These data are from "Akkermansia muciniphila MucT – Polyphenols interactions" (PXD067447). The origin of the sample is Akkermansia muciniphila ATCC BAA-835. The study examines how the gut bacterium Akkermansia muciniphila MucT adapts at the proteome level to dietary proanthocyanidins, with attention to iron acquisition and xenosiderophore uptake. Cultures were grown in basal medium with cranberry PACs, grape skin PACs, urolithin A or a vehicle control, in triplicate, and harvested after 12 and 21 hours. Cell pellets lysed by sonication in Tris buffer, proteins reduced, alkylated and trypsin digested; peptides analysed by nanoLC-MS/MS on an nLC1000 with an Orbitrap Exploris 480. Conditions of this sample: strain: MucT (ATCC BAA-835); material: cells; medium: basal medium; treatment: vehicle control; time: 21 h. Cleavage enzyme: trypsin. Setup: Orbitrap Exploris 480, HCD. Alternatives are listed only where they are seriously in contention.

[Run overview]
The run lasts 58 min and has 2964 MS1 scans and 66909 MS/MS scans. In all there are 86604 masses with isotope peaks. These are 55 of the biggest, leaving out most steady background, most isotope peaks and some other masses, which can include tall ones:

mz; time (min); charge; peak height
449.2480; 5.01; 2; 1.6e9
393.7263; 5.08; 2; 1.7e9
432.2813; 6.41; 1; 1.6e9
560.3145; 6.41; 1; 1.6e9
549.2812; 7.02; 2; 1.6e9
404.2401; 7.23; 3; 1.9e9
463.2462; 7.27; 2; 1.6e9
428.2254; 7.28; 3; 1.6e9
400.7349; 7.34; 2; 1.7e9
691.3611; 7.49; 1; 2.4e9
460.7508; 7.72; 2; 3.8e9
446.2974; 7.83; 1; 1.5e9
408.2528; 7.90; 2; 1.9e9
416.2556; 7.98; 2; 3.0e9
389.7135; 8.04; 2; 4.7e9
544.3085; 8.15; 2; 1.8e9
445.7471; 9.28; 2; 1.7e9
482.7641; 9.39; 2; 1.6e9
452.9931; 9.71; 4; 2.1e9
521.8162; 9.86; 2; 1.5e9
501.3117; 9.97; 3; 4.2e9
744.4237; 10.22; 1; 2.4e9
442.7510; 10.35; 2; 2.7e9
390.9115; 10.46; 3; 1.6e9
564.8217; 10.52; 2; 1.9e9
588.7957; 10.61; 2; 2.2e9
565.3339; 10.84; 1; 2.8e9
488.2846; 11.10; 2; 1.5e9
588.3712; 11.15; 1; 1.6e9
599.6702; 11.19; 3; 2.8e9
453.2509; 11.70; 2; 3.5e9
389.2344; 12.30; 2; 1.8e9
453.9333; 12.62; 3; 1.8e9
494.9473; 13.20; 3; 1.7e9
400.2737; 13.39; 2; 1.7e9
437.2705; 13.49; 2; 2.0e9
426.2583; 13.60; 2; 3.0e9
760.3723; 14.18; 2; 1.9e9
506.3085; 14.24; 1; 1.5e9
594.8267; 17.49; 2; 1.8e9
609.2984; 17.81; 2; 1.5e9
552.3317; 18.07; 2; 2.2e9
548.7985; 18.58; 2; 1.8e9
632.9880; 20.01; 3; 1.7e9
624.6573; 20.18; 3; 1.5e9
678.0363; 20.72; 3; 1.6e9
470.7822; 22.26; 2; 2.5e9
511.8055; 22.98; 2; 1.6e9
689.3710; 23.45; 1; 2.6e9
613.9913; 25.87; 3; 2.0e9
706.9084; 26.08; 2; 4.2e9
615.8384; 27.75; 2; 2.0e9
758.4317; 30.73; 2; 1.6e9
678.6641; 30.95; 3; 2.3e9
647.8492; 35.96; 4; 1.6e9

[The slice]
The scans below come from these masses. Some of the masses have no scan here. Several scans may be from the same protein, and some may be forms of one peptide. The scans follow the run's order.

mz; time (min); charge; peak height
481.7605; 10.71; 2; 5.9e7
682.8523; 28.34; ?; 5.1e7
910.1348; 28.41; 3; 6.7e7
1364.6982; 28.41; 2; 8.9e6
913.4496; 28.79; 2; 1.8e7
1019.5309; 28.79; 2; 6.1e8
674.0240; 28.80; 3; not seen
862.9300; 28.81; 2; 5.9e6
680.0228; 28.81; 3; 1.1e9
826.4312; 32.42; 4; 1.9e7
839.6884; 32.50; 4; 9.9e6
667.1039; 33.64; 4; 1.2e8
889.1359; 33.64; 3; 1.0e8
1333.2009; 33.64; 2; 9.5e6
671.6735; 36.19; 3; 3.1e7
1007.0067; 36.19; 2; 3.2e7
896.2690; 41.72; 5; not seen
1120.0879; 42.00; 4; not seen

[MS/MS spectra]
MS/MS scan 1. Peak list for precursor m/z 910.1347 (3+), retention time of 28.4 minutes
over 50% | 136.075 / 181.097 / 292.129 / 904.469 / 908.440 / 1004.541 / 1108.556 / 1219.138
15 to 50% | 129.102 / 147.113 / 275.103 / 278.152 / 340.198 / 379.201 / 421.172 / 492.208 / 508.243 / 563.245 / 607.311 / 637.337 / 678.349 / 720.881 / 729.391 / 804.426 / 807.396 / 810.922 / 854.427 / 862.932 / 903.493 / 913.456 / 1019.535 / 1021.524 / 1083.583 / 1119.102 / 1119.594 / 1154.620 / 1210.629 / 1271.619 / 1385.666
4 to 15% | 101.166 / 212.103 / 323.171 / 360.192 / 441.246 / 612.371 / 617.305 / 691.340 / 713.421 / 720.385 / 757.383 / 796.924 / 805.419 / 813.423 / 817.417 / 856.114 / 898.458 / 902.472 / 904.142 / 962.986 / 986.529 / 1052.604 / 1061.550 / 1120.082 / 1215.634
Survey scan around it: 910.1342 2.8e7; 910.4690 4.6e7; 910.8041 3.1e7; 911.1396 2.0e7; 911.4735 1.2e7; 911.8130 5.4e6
Peptide call: YQEAAKLVTPNKNYSITEAVETMK
Probability correct: 99%
From: Large ribosomal subunit protein uL1 (rplA, B2UQY5)
Explained peaks:
y1-18: 129.102
imm. Y: 136.075
y1: 147.113
y3-18(2+): 181.097
int(PN): 212.103
b2-17: 275.103
y2: 278.152
b2: 292.129
int(PNK): 340.198
y3: 379.201
b3: 421.172
int(TPNK): 441.246
b4: 492.208
y4: 508.243
b5: 563.245
y5: 607.311
int(PNKNY): 617.305
y6: 678.349
b6: 691.340
b13-18(2+): 720.385
b13-17(2+): 720.881
b13(2+): 729.391
y13(2+): 757.383
b7: 804.426
y7: 807.396
b14(2+): 810.922
y15(2+): 862.932
b16-17(2+): 902.472
b8: 903.493
y8: 908.440
y16(2+): 913.456
y17(2+): 962.986
b9-18: 986.529
b9: 1004.541
y18(2+): 1019.535
y9: 1021.524
b19(2+): 1061.550
y19(2+): 1083.583
y10: 1108.556
y20(2+): 1119.102
y20(2+) M+1: 1119.594
y21(2+): 1154.620
y22-17(2+): 1210.629
b11: 1215.634
y22(2+): 1219.138
y11: 1271.619
y12: 1385.666

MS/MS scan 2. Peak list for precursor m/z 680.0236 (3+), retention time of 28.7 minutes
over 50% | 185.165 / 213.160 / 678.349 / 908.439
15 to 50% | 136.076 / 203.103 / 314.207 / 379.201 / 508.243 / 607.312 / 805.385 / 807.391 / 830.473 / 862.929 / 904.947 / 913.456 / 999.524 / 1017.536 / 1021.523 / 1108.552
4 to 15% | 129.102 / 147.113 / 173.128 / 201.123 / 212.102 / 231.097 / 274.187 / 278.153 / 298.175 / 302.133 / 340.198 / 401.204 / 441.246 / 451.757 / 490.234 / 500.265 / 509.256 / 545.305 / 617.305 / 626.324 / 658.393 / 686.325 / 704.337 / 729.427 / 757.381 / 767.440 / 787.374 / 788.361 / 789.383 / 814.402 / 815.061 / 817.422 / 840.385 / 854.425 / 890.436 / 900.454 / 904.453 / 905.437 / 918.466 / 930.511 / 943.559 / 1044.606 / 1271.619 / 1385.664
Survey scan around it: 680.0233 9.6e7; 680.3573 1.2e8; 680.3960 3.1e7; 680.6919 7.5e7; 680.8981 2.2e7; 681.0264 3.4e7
Relative to scan 1, this peptide measures about 690.33 Da lighter. The peaks in common include that scan's y8, y9, y10, y11, y12, y13(2+), y15(2+) and y16(2+). Moved by the same mass: scan 1's b8 to 213.160 (b2 here), b9 to 314.207 (b3 here).
Peptide call: LVTPNKNYSITEAVETMK
Probability correct: 99%
From: Large ribosomal subunit protein uL1 (rplA, B2UQY5)
Explained peaks:
y1-18: 129.102
imm. Y: 136.076
y1: 147.113
int(VT-28): 173.128
a2: 185.165
int(VT): 201.123
int(PN): 212.102
b2: 213.160
int(TE): 231.097
y2: 278.153
int(VTP): 298.175
int(TEA): 302.133
b3: 314.207
int(PNK): 340.198
y3: 379.201
int(TEAV): 401.204
int(TPNK): 441.246
y4-18: 490.234
b9-18(2+): 500.265
y4: 508.243
y5: 607.312
int(PNKNY): 617.305
y6: 678.349
int(PNKNYS): 704.337
y13(2+): 757.381
b7: 767.440
y7-18: 789.383
y7: 807.391
y14(2+): 814.402
y15(2+): 862.929
y8-18: 890.436
y16-18(2+): 904.453
y16-17(2+): 904.947
y8: 908.439
y16(2+): 913.456
b8: 930.511
b9-18: 999.524
b9: 1017.536
y9: 1021.523
y10: 1108.552
y11: 1271.619
y12: 1385.664
Further peaks fit a co-eluting peptide: TTLTLTAIAQAQK (2+, m/z 680.40): b2 203.103, y5 545.305, y7 729.427, y8 830.473, y9 943.559, y10 1044.606

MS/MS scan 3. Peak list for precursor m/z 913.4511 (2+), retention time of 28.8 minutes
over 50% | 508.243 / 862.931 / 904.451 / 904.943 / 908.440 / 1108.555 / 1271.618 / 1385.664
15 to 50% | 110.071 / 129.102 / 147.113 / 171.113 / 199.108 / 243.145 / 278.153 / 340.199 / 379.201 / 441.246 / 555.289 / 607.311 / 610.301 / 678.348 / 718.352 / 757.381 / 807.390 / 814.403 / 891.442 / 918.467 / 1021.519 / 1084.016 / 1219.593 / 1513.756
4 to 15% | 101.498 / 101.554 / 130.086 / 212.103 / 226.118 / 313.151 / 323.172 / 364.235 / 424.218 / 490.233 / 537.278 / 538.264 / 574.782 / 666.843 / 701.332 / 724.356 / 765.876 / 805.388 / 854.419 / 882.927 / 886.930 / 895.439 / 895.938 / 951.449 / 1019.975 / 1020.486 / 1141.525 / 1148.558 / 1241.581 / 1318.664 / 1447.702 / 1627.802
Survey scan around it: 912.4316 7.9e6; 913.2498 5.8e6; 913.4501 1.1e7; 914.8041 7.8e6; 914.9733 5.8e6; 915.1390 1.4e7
Against scan 2, the neutral mass is about 212.16 Da lighter. The two peak together, so the shorter may have broken off the longer in the ion source. Shared peaks include that scan's y8, y9, y10, y11, y12, y13(2+), y14(2+) and y15(2+). Moved by the same mass: scan 2's b7 to 555.289 (b5 here), b8 to 718.352 (b6 here), b9 to 805.388 (b7 here).
Peptide call: TPNKNYSITEAVETMK
Probability correct: 99%
From: Large ribosomal subunit protein uL1 (rplA, B2UQY5)
Explained peaks:
y1-18: 129.102
y1-17: 130.086
y1: 147.113
a2: 171.113
b2: 199.108
int(PN): 212.103
int(NK): 243.145
y2: 278.153
b3: 313.151
int(PNK): 340.199
y3: 379.201
b4-17: 424.218
b4: 441.246
y4-18: 490.233
y4: 508.243
b5-18: 537.278
b5-17: 538.264
b5: 555.289
b10(2+): 574.782
y5: 607.311
b11(2+): 610.301
y6: 678.348
b6-17: 701.332
b6: 718.352
b13(2+): 724.356
y13(2+): 757.381
b14-18(2+): 765.876
b7: 805.388
y7: 807.390
y14(2+): 814.403
y15-17(2+): 854.419
y15(2+): 862.931
prec-18(2+): 904.451
prec-17(2+): 904.943
y8: 908.440
b8: 918.467
y9: 1021.519
y10: 1108.555
b10: 1148.558
b11: 1219.593
y11: 1271.618
b12: 1318.664
y12: 1385.664
b13: 1447.702
y13: 1513.756
y14: 1627.802

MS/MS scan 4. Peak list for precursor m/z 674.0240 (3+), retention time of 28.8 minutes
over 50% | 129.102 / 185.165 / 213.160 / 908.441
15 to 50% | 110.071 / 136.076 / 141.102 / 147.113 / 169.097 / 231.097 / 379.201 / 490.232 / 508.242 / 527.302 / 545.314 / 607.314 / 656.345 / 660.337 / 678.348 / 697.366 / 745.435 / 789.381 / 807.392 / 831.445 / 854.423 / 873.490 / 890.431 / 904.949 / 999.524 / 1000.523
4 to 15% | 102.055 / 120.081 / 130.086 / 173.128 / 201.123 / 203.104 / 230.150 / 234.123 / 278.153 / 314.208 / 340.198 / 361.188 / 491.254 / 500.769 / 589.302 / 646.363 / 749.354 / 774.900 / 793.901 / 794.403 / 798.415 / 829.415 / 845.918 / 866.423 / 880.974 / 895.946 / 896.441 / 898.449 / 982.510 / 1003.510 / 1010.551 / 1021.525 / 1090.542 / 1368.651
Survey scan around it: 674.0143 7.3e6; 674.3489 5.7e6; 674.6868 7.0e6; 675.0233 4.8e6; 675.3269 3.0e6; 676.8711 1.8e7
Compared with scan 2, this peptide measures about 18.00 Da lighter. The peaks in common include that scan's y2, y3, y4, y5, y6, y7, y8 and y9. Moved by the same mass: that scan's b9 to 999.524, y10 to 1090.542.
Peptide call: LVTPNKNYS[-18.0106]ITEAVETMK
Probability correct: 85%
From: Large ribosomal subunit protein uL1 (rplA, B2UQY5)
Explained peaks:
imm. E: 102.055
y1-18: 129.102
y1-17: 130.086
imm. Y: 136.076
y1: 147.113
int(VT-28): 173.128
a2: 185.165
int(VT): 201.123
int(TE-28): 203.104
b2: 213.160
int(TE): 231.097
y2: 278.153
b3: 314.208
int(PNK): 340.198
y3-18: 361.188
y3: 379.201
y4-18: 490.232
y4: 508.242
y5-18: 589.302
y5: 607.314
y6-18: 660.337
y6: 678.348
y7-18: 789.381
y7: 807.392
y8-18: 890.431
y8: 908.441
b9: 999.524
b9 M+1: 1000.523
y9-18: 1003.510
y9: 1021.525
y10: 1090.542

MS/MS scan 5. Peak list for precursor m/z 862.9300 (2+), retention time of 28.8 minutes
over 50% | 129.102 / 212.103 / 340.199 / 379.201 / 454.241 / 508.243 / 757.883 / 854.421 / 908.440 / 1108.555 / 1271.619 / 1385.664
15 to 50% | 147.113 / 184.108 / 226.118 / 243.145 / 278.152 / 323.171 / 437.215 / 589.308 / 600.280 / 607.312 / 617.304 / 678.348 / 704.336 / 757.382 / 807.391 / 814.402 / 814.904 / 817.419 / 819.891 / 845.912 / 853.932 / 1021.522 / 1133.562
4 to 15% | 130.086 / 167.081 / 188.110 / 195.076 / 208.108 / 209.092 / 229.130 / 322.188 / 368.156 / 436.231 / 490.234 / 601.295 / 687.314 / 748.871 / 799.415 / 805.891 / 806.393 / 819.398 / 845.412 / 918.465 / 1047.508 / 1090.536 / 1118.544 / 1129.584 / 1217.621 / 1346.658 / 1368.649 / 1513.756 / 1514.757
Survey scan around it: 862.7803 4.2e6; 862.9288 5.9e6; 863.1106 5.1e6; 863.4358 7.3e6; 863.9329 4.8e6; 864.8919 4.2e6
Compared with scan 3, this peptide measures about 101.04 Da lighter. The peaks in common include scan 3's y8, y9, y10, y11, y12, y13, y13(2+) and y14(2+). Moved by the same mass: scan 3's b3 to 212.103 (b2 here), b4 to 340.199 (b3 here), b5 to 454.241 (b4 here), b6 to 617.304 (b5 here), b7 to 704.336 (b6 here).
Peptide call: PNKNYSITEAVETMK
Probability correct: 99%
From: Large ribosomal subunit protein uL1 (rplA, B2UQY5)
Explained peaks:
y1-18: 129.102
y1-17: 130.086
y1: 147.113
a2: 184.108
b2-17: 195.076
b2: 212.103
int(NK): 243.145
y2: 278.152
b3-18: 322.188
b3-17: 323.171
b3: 340.199
y3: 379.201
b4-18: 436.231
b4-17: 437.215
b4: 454.241
y4-18: 490.234
y4: 508.243
a5: 589.308
b5-17: 600.280
y5: 607.312
b5: 617.304
y6: 678.348
b6-17: 687.314
b6: 704.336
y13-17(2+): 748.871
y13(2+): 757.382
y13(2+) M+1: 757.883
b7-18: 799.415
y14-17(2+): 805.891
y14-17(2+) M+1: 806.393
y7: 807.391
y14(2+): 814.402
y14(2+) M+1: 814.904
b7: 817.419
prec-18(2+): 853.932
prec-17(2+): 854.421
y8: 908.440
b8: 918.465
y9: 1021.522
b9: 1047.508
y10-18: 1090.536
y10: 1108.555
b10: 1118.544
b11: 1217.621
y11: 1271.619
b12: 1346.658
y12: 1385.664
y13: 1513.756
y13 M+1: 1514.757

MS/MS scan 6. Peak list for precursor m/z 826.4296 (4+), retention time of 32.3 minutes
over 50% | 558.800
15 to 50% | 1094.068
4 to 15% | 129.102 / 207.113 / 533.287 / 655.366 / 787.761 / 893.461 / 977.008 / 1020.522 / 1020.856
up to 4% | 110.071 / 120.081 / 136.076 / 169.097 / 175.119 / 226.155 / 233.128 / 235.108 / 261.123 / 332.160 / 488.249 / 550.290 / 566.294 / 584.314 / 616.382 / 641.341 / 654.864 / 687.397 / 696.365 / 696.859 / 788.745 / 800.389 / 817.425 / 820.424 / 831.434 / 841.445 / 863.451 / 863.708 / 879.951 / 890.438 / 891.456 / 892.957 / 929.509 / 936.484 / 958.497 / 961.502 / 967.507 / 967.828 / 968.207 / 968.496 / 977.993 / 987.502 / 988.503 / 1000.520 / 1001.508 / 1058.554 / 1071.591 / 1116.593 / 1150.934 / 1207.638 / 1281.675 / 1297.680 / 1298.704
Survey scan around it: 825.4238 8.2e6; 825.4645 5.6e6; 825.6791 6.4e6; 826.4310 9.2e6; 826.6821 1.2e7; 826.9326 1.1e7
Peptide call: SFPAPKFDPTVTVSFHLTVDPRKSDQMVR
Probability correct: 99%
From: Large ribosomal subunit protein uL1 (rplA, B2UQY5)
Explained peaks:
imm. H: 110.071
imm. F: 120.081
int(PA): 169.097
y1: 175.119
a2: 207.113
int(PK): 226.155
b2: 235.108
b3: 332.160
int(PKFD): 488.249
y4: 533.287
y9-17(2+): 550.290
y9(2+): 558.800
int(PRKSD): 584.314
y14(2+): 841.445
y7: 863.451
b16(2+): 879.951
b8: 890.438
b17(2+): 936.484
y16(2+): 958.497
y25(3+): 967.507
b9: 987.502
b9 M+1: 988.503
y18(2+): 1058.554
b20(2+): 1094.068
y9: 1116.593

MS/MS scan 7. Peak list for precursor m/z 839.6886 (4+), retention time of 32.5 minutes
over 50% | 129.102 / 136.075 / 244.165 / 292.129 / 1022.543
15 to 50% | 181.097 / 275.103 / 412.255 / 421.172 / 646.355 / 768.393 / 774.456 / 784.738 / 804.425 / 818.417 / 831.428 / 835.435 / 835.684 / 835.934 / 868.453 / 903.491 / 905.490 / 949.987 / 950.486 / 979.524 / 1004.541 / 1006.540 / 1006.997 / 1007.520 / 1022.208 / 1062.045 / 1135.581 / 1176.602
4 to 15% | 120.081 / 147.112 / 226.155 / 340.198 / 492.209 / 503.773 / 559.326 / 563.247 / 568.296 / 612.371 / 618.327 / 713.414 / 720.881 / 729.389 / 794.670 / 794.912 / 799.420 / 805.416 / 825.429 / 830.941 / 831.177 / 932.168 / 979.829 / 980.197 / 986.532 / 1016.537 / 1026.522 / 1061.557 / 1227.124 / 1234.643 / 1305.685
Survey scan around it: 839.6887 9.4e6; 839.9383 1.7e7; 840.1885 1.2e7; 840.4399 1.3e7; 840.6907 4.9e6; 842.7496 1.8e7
Compared with scan 1, the neutral mass is about 627.34 Da heavier. Shared peaks include that scan's b3, b4, b5, b7, b8, b9, b13(2+) and y1. Moved by the same mass: scan 1's y2 to 905.490 (y8 here), y3 to 1006.540 (y9 here), y4 to 1135.581 (y10 here), y5 to 1234.643 (y11 here), y6 to 1305.685 (y12 here).
Peptide call: YQEAAKLVTPNKNYSITEAVETMKSFPAPK
Probability correct: 99%
From: Large ribosomal subunit protein uL1 (rplA, B2UQY5)
Explained peaks:
imm. F: 120.081
y1-18: 129.102
imm. Y: 136.075
y1: 147.112
y2-18: 226.155
y2: 244.165
b2-17: 275.103
b2: 292.129
int(PNK): 340.198
y4: 412.255
b3: 421.172
b4: 492.209
y9(2+): 503.773
y5: 559.326
b5: 563.247
y10(2+): 568.296
y6: 646.355
b13-17(2+): 720.881
b13(2+): 729.389
y14(2+): 768.393
y7: 774.456
y21(3+): 784.738
b7: 804.425
y22(3+): 818.417
prec-17(4+): 835.435
prec-17(4+) M+1: 835.684
prec-17(4+) M+2: 835.934
y16(2+): 868.453
b8: 903.491
y8: 905.490
y17(2+): 949.987
y17(2+) M+1: 950.486
b9-18: 986.532
b9: 1004.541
y9: 1006.540
y18(2+): 1006.997
y28(3+): 1022.208
y28(3+) M+1: 1022.543
y19-18(2+): 1062.045
y10: 1135.581
y21(2+): 1176.602
y22(2+): 1227.124
y11: 1234.643
y12: 1305.685

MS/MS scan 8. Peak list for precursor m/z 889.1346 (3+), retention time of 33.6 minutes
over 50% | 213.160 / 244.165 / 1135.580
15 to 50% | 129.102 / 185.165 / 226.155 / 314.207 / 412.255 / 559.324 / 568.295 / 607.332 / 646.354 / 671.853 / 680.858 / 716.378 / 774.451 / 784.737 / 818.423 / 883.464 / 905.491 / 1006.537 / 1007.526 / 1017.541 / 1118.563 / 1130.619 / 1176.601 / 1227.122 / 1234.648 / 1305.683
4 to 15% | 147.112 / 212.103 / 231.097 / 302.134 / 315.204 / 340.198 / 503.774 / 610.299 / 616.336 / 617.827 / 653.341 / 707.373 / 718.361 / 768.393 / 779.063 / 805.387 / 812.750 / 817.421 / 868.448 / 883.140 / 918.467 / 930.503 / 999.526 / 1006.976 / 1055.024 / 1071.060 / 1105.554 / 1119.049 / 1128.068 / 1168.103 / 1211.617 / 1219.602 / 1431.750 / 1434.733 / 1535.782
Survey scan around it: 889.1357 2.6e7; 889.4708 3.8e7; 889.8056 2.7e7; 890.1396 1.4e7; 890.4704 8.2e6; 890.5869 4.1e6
Against scan 2, this peptide measures about 627.33 Da heavier. Recurring here: that scan's b2, b3, b8, b9 and y1. Shifted by that mass: scan 2's y2 to 905.491 (y8 here), y3 to 1006.537 (y9 here), y4 to 1135.580 (y10 here), y5 to 1234.648 (y11 here), y6 to 1305.683 (y12 here).
Peptide call: LVTPNKNYSITEAVETMKSFPAPK
Probability correct: 99%
From: Large ribosomal subunit protein uL1 (rplA, B2UQY5)
Explained peaks:
y1-18: 129.102
y1: 147.112
a2: 185.165
int(PN): 212.103
b2: 213.160
y2-18: 226.155
int(TE): 231.097
y2: 244.165
int(TEA): 302.134
b3: 314.207
y3: 315.204
int(PNK): 340.198
y4: 412.255
y9(2+): 503.774
y5: 559.324
y10(2+): 568.295
b11-18(2+): 607.332
b11(2+): 616.336
y11(2+): 617.827
y6: 646.354
y12(2+): 653.341
b12-18(2+): 671.853
b12(2+): 680.858
b13-18(2+): 707.373
b13(2+): 716.378
y14(2+): 768.393
y7: 774.451
y21(3+): 784.737
y22(3+): 818.423
y16(2+): 868.448
prec-18(3+): 883.140
prec-17(3+): 883.464
y8: 905.491
b8: 930.503
b9-18: 999.526
y9: 1006.537
b9: 1017.541
y19(2+): 1071.060
y10-17: 1118.563
y20(2+): 1128.068
b10: 1130.619
y10: 1135.580
y21(2+): 1176.601
b22(2+): 1211.617
y22(2+): 1227.122
y11: 1234.648
y12: 1305.683
b13: 1431.750
y13: 1434.733
y14: 1535.782

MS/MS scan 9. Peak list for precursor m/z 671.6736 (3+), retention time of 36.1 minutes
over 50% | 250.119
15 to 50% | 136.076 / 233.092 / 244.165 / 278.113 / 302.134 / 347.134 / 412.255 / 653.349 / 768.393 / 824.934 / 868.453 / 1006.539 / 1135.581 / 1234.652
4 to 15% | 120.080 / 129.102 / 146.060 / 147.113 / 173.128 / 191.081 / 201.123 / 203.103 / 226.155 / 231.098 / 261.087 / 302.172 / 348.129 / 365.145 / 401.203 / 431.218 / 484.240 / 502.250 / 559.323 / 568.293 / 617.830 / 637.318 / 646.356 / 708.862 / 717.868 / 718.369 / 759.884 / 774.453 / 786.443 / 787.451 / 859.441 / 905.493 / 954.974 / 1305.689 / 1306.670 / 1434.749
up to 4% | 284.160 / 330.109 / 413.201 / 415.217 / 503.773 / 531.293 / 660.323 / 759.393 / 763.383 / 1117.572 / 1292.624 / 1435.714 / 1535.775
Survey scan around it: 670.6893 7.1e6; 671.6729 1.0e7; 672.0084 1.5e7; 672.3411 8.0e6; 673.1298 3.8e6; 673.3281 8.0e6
Compared with scan 8, the neutral mass is about 652.38 Da lighter. Shared peaks include scan 8's y10(2+), y11, y11(2+), y12, y12(2+), y14, y14(2+) and y16(2+). Moved by the same mass: that scan's b8 to 278.113 (b2 here).
Peptide call: NYSITEAVETMKSFPAPK
Probability correct: 99%
From: Large ribosomal subunit protein uL1 (rplA, B2UQY5)
Explained peaks:
imm. F: 120.080
y1-18: 129.102
imm. Y: 136.076
y1: 147.113
int(SI-28): 173.128
int(SI): 201.123
int(TE-28): 203.103
y2-18: 226.155
int(TE): 231.098
y2: 244.165
a2: 250.119
b2-17: 261.087
b2: 278.113
int(SIT-18): 284.160
int(TEA): 302.134
int(SIT): 302.172
b3-18: 347.134
b3: 365.145
int(TEAV): 401.203
y4: 412.255
int(ITEA): 415.217
y9(2+): 503.773
y5: 559.323
y10(2+): 568.293
y11(2+): 617.830
y6: 646.356
y12(2+): 653.349
y13-18(2+): 708.862
y13(2+): 717.868
y13(2+) M+1: 718.369
y14-18(2+): 759.393
y14-17(2+): 759.884
y14(2+): 768.393
y7: 774.453
y15(2+): 824.934
y16-18(2+): 859.441
y16(2+): 868.453
y8: 905.493
y9: 1006.539
y10-18: 1117.572
y10: 1135.581
y11: 1234.652
y12: 1305.689
y14: 1535.775

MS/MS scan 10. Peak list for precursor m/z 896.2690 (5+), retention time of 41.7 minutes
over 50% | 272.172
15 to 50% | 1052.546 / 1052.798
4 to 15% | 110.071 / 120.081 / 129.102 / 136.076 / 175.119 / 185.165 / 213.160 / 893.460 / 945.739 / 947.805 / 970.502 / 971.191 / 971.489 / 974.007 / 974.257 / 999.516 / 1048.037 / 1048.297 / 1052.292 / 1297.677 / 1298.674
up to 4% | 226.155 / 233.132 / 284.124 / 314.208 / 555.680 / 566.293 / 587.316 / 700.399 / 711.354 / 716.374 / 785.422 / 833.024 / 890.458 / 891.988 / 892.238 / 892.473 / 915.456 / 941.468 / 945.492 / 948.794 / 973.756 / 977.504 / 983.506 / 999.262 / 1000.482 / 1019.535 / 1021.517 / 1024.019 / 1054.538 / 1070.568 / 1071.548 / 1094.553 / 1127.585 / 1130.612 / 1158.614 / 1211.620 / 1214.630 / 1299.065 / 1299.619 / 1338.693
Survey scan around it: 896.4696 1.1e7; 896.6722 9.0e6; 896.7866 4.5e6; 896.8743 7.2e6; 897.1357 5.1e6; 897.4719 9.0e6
Compared with scan 8, this peptide measures about 1811.93 Da heavier. Shared peaks include that scan's b2, b3, b10, b13(2+) and b22(2+).
Peptide call: LVTPNKNYSITEAVETMKSFPAPKFDPTVTVSFHLTVDPR
Probability correct: 90%
From: Large ribosomal subunit protein uL1 (rplA, B2UQY5)
Explained peaks:
imm. H: 110.071
imm. F: 120.081
imm. Y: 136.076
y1: 175.119
a2: 185.165
b2: 213.160
int(PK): 226.155
y2: 272.172
b3: 314.208
y5: 587.316
y6: 700.399
b13(2+): 716.374
b26(3+): 970.502
b9-18: 999.516
y18-18(2+): 1019.535
y9-17: 1054.538
y9: 1071.548
b20(2+): 1127.585
b10: 1130.612
b22(2+): 1211.620
b11-17: 1214.630
b35(3+): 1297.677

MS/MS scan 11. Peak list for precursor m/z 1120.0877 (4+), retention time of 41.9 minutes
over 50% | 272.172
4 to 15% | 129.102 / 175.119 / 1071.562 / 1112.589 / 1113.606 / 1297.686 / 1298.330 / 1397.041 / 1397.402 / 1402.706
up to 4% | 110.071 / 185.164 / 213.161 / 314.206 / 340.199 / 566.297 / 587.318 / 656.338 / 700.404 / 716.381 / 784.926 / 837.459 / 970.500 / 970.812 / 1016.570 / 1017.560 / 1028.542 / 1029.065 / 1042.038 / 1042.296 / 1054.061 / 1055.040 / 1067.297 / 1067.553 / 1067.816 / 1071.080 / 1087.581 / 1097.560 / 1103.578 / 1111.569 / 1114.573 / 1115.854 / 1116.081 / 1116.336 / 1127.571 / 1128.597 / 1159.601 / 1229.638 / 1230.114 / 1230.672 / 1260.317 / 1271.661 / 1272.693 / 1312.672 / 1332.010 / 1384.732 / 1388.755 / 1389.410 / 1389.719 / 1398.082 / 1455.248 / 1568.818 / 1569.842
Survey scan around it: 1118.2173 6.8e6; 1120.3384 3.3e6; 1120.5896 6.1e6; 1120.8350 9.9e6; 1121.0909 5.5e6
The same neutral mass as scan 10, in a different charge state and at about the same time. Recurring here: that scan's b20(2+), b26(3+), b35(3+), y1, y2, y5, y6 and y9.
Peptide call: LVTPNKNYSITEAVETMKSFPAPKFDPTVTVSFHLTVDPR
Probability correct: 90%
From: Large ribosomal subunit protein uL1 (rplA, B2UQY5)
Explained peaks:
imm. H: 110.071
y1: 175.119
a2: 185.164
b2: 213.161
y2: 272.172
b3: 314.206
int(PNK): 340.199
y5: 587.318
int(PAPKFD): 656.338
y6: 700.404
b13(2+): 716.381
y14(2+): 784.926
y7: 837.459
b26(3+): 970.500
y18(2+): 1028.542
b19(2+): 1054.061
y19-18(2+): 1055.040
y9: 1071.562
y20-18(2+): 1103.578
y20(2+): 1112.589
b10-17: 1113.606
b20(2+): 1127.571
y22(2+): 1229.638
y11: 1271.661
b35(3+): 1297.686
b38(3+): 1402.706
b26(2+): 1455.248
y14: 1568.818

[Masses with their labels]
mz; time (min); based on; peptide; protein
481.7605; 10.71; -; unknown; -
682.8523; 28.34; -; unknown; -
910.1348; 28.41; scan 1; YQEAAKLVTPNKNYSITEAVETMK; rplA
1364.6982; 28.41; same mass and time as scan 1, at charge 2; YQEAAKLVTPNKNYSITEAVETMK; rplA
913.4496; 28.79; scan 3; TPNKNYSITEAVETMK; rplA
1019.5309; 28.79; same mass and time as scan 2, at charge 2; LVTPNKNYSITEAVETMK; rplA
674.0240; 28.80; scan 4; LVTPNKNYS[-18.0106]ITEAVETMK; rplA
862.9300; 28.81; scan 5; PNKNYSITEAVETMK; rplA
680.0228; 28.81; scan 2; LVTPNKNYSITEAVETMK; rplA
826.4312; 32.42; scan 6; SFPAPKFDPTVTVSFHLTVDPRKSDQMVR; rplA
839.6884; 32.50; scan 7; YQEAAKLVTPNKNYSITEAVETMKSFPAPK; rplA
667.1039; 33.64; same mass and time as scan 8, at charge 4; LVTPNKNYSITEAVETMKSFPAPK; rplA
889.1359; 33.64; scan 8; LVTPNKNYSITEAVETMKSFPAPK; rplA
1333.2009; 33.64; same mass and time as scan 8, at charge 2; LVTPNKNYSITEAVETMKSFPAPK; rplA
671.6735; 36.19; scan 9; NYSITEAVETMKSFPAPK; rplA
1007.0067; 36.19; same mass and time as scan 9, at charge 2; NYSITEAVETMKSFPAPK; rplA
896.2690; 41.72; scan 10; LVTPNKNYSITEAVETMKSFPAPKFDPTVTVSFHLTVDPR; rplA
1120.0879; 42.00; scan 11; LVTPNKNYSITEAVETMKSFPAPKFDPTVTVSFHLTVDPR; rplA

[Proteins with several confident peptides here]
- Scans 1, 2, 3, 4, 5, 6, 7, 8, 9, 10 and 11: 9 peptides of Large ribosomal subunit protein uL1 (rplA, B2UQY5). These scans cover residues 9-61 of its 233 residues.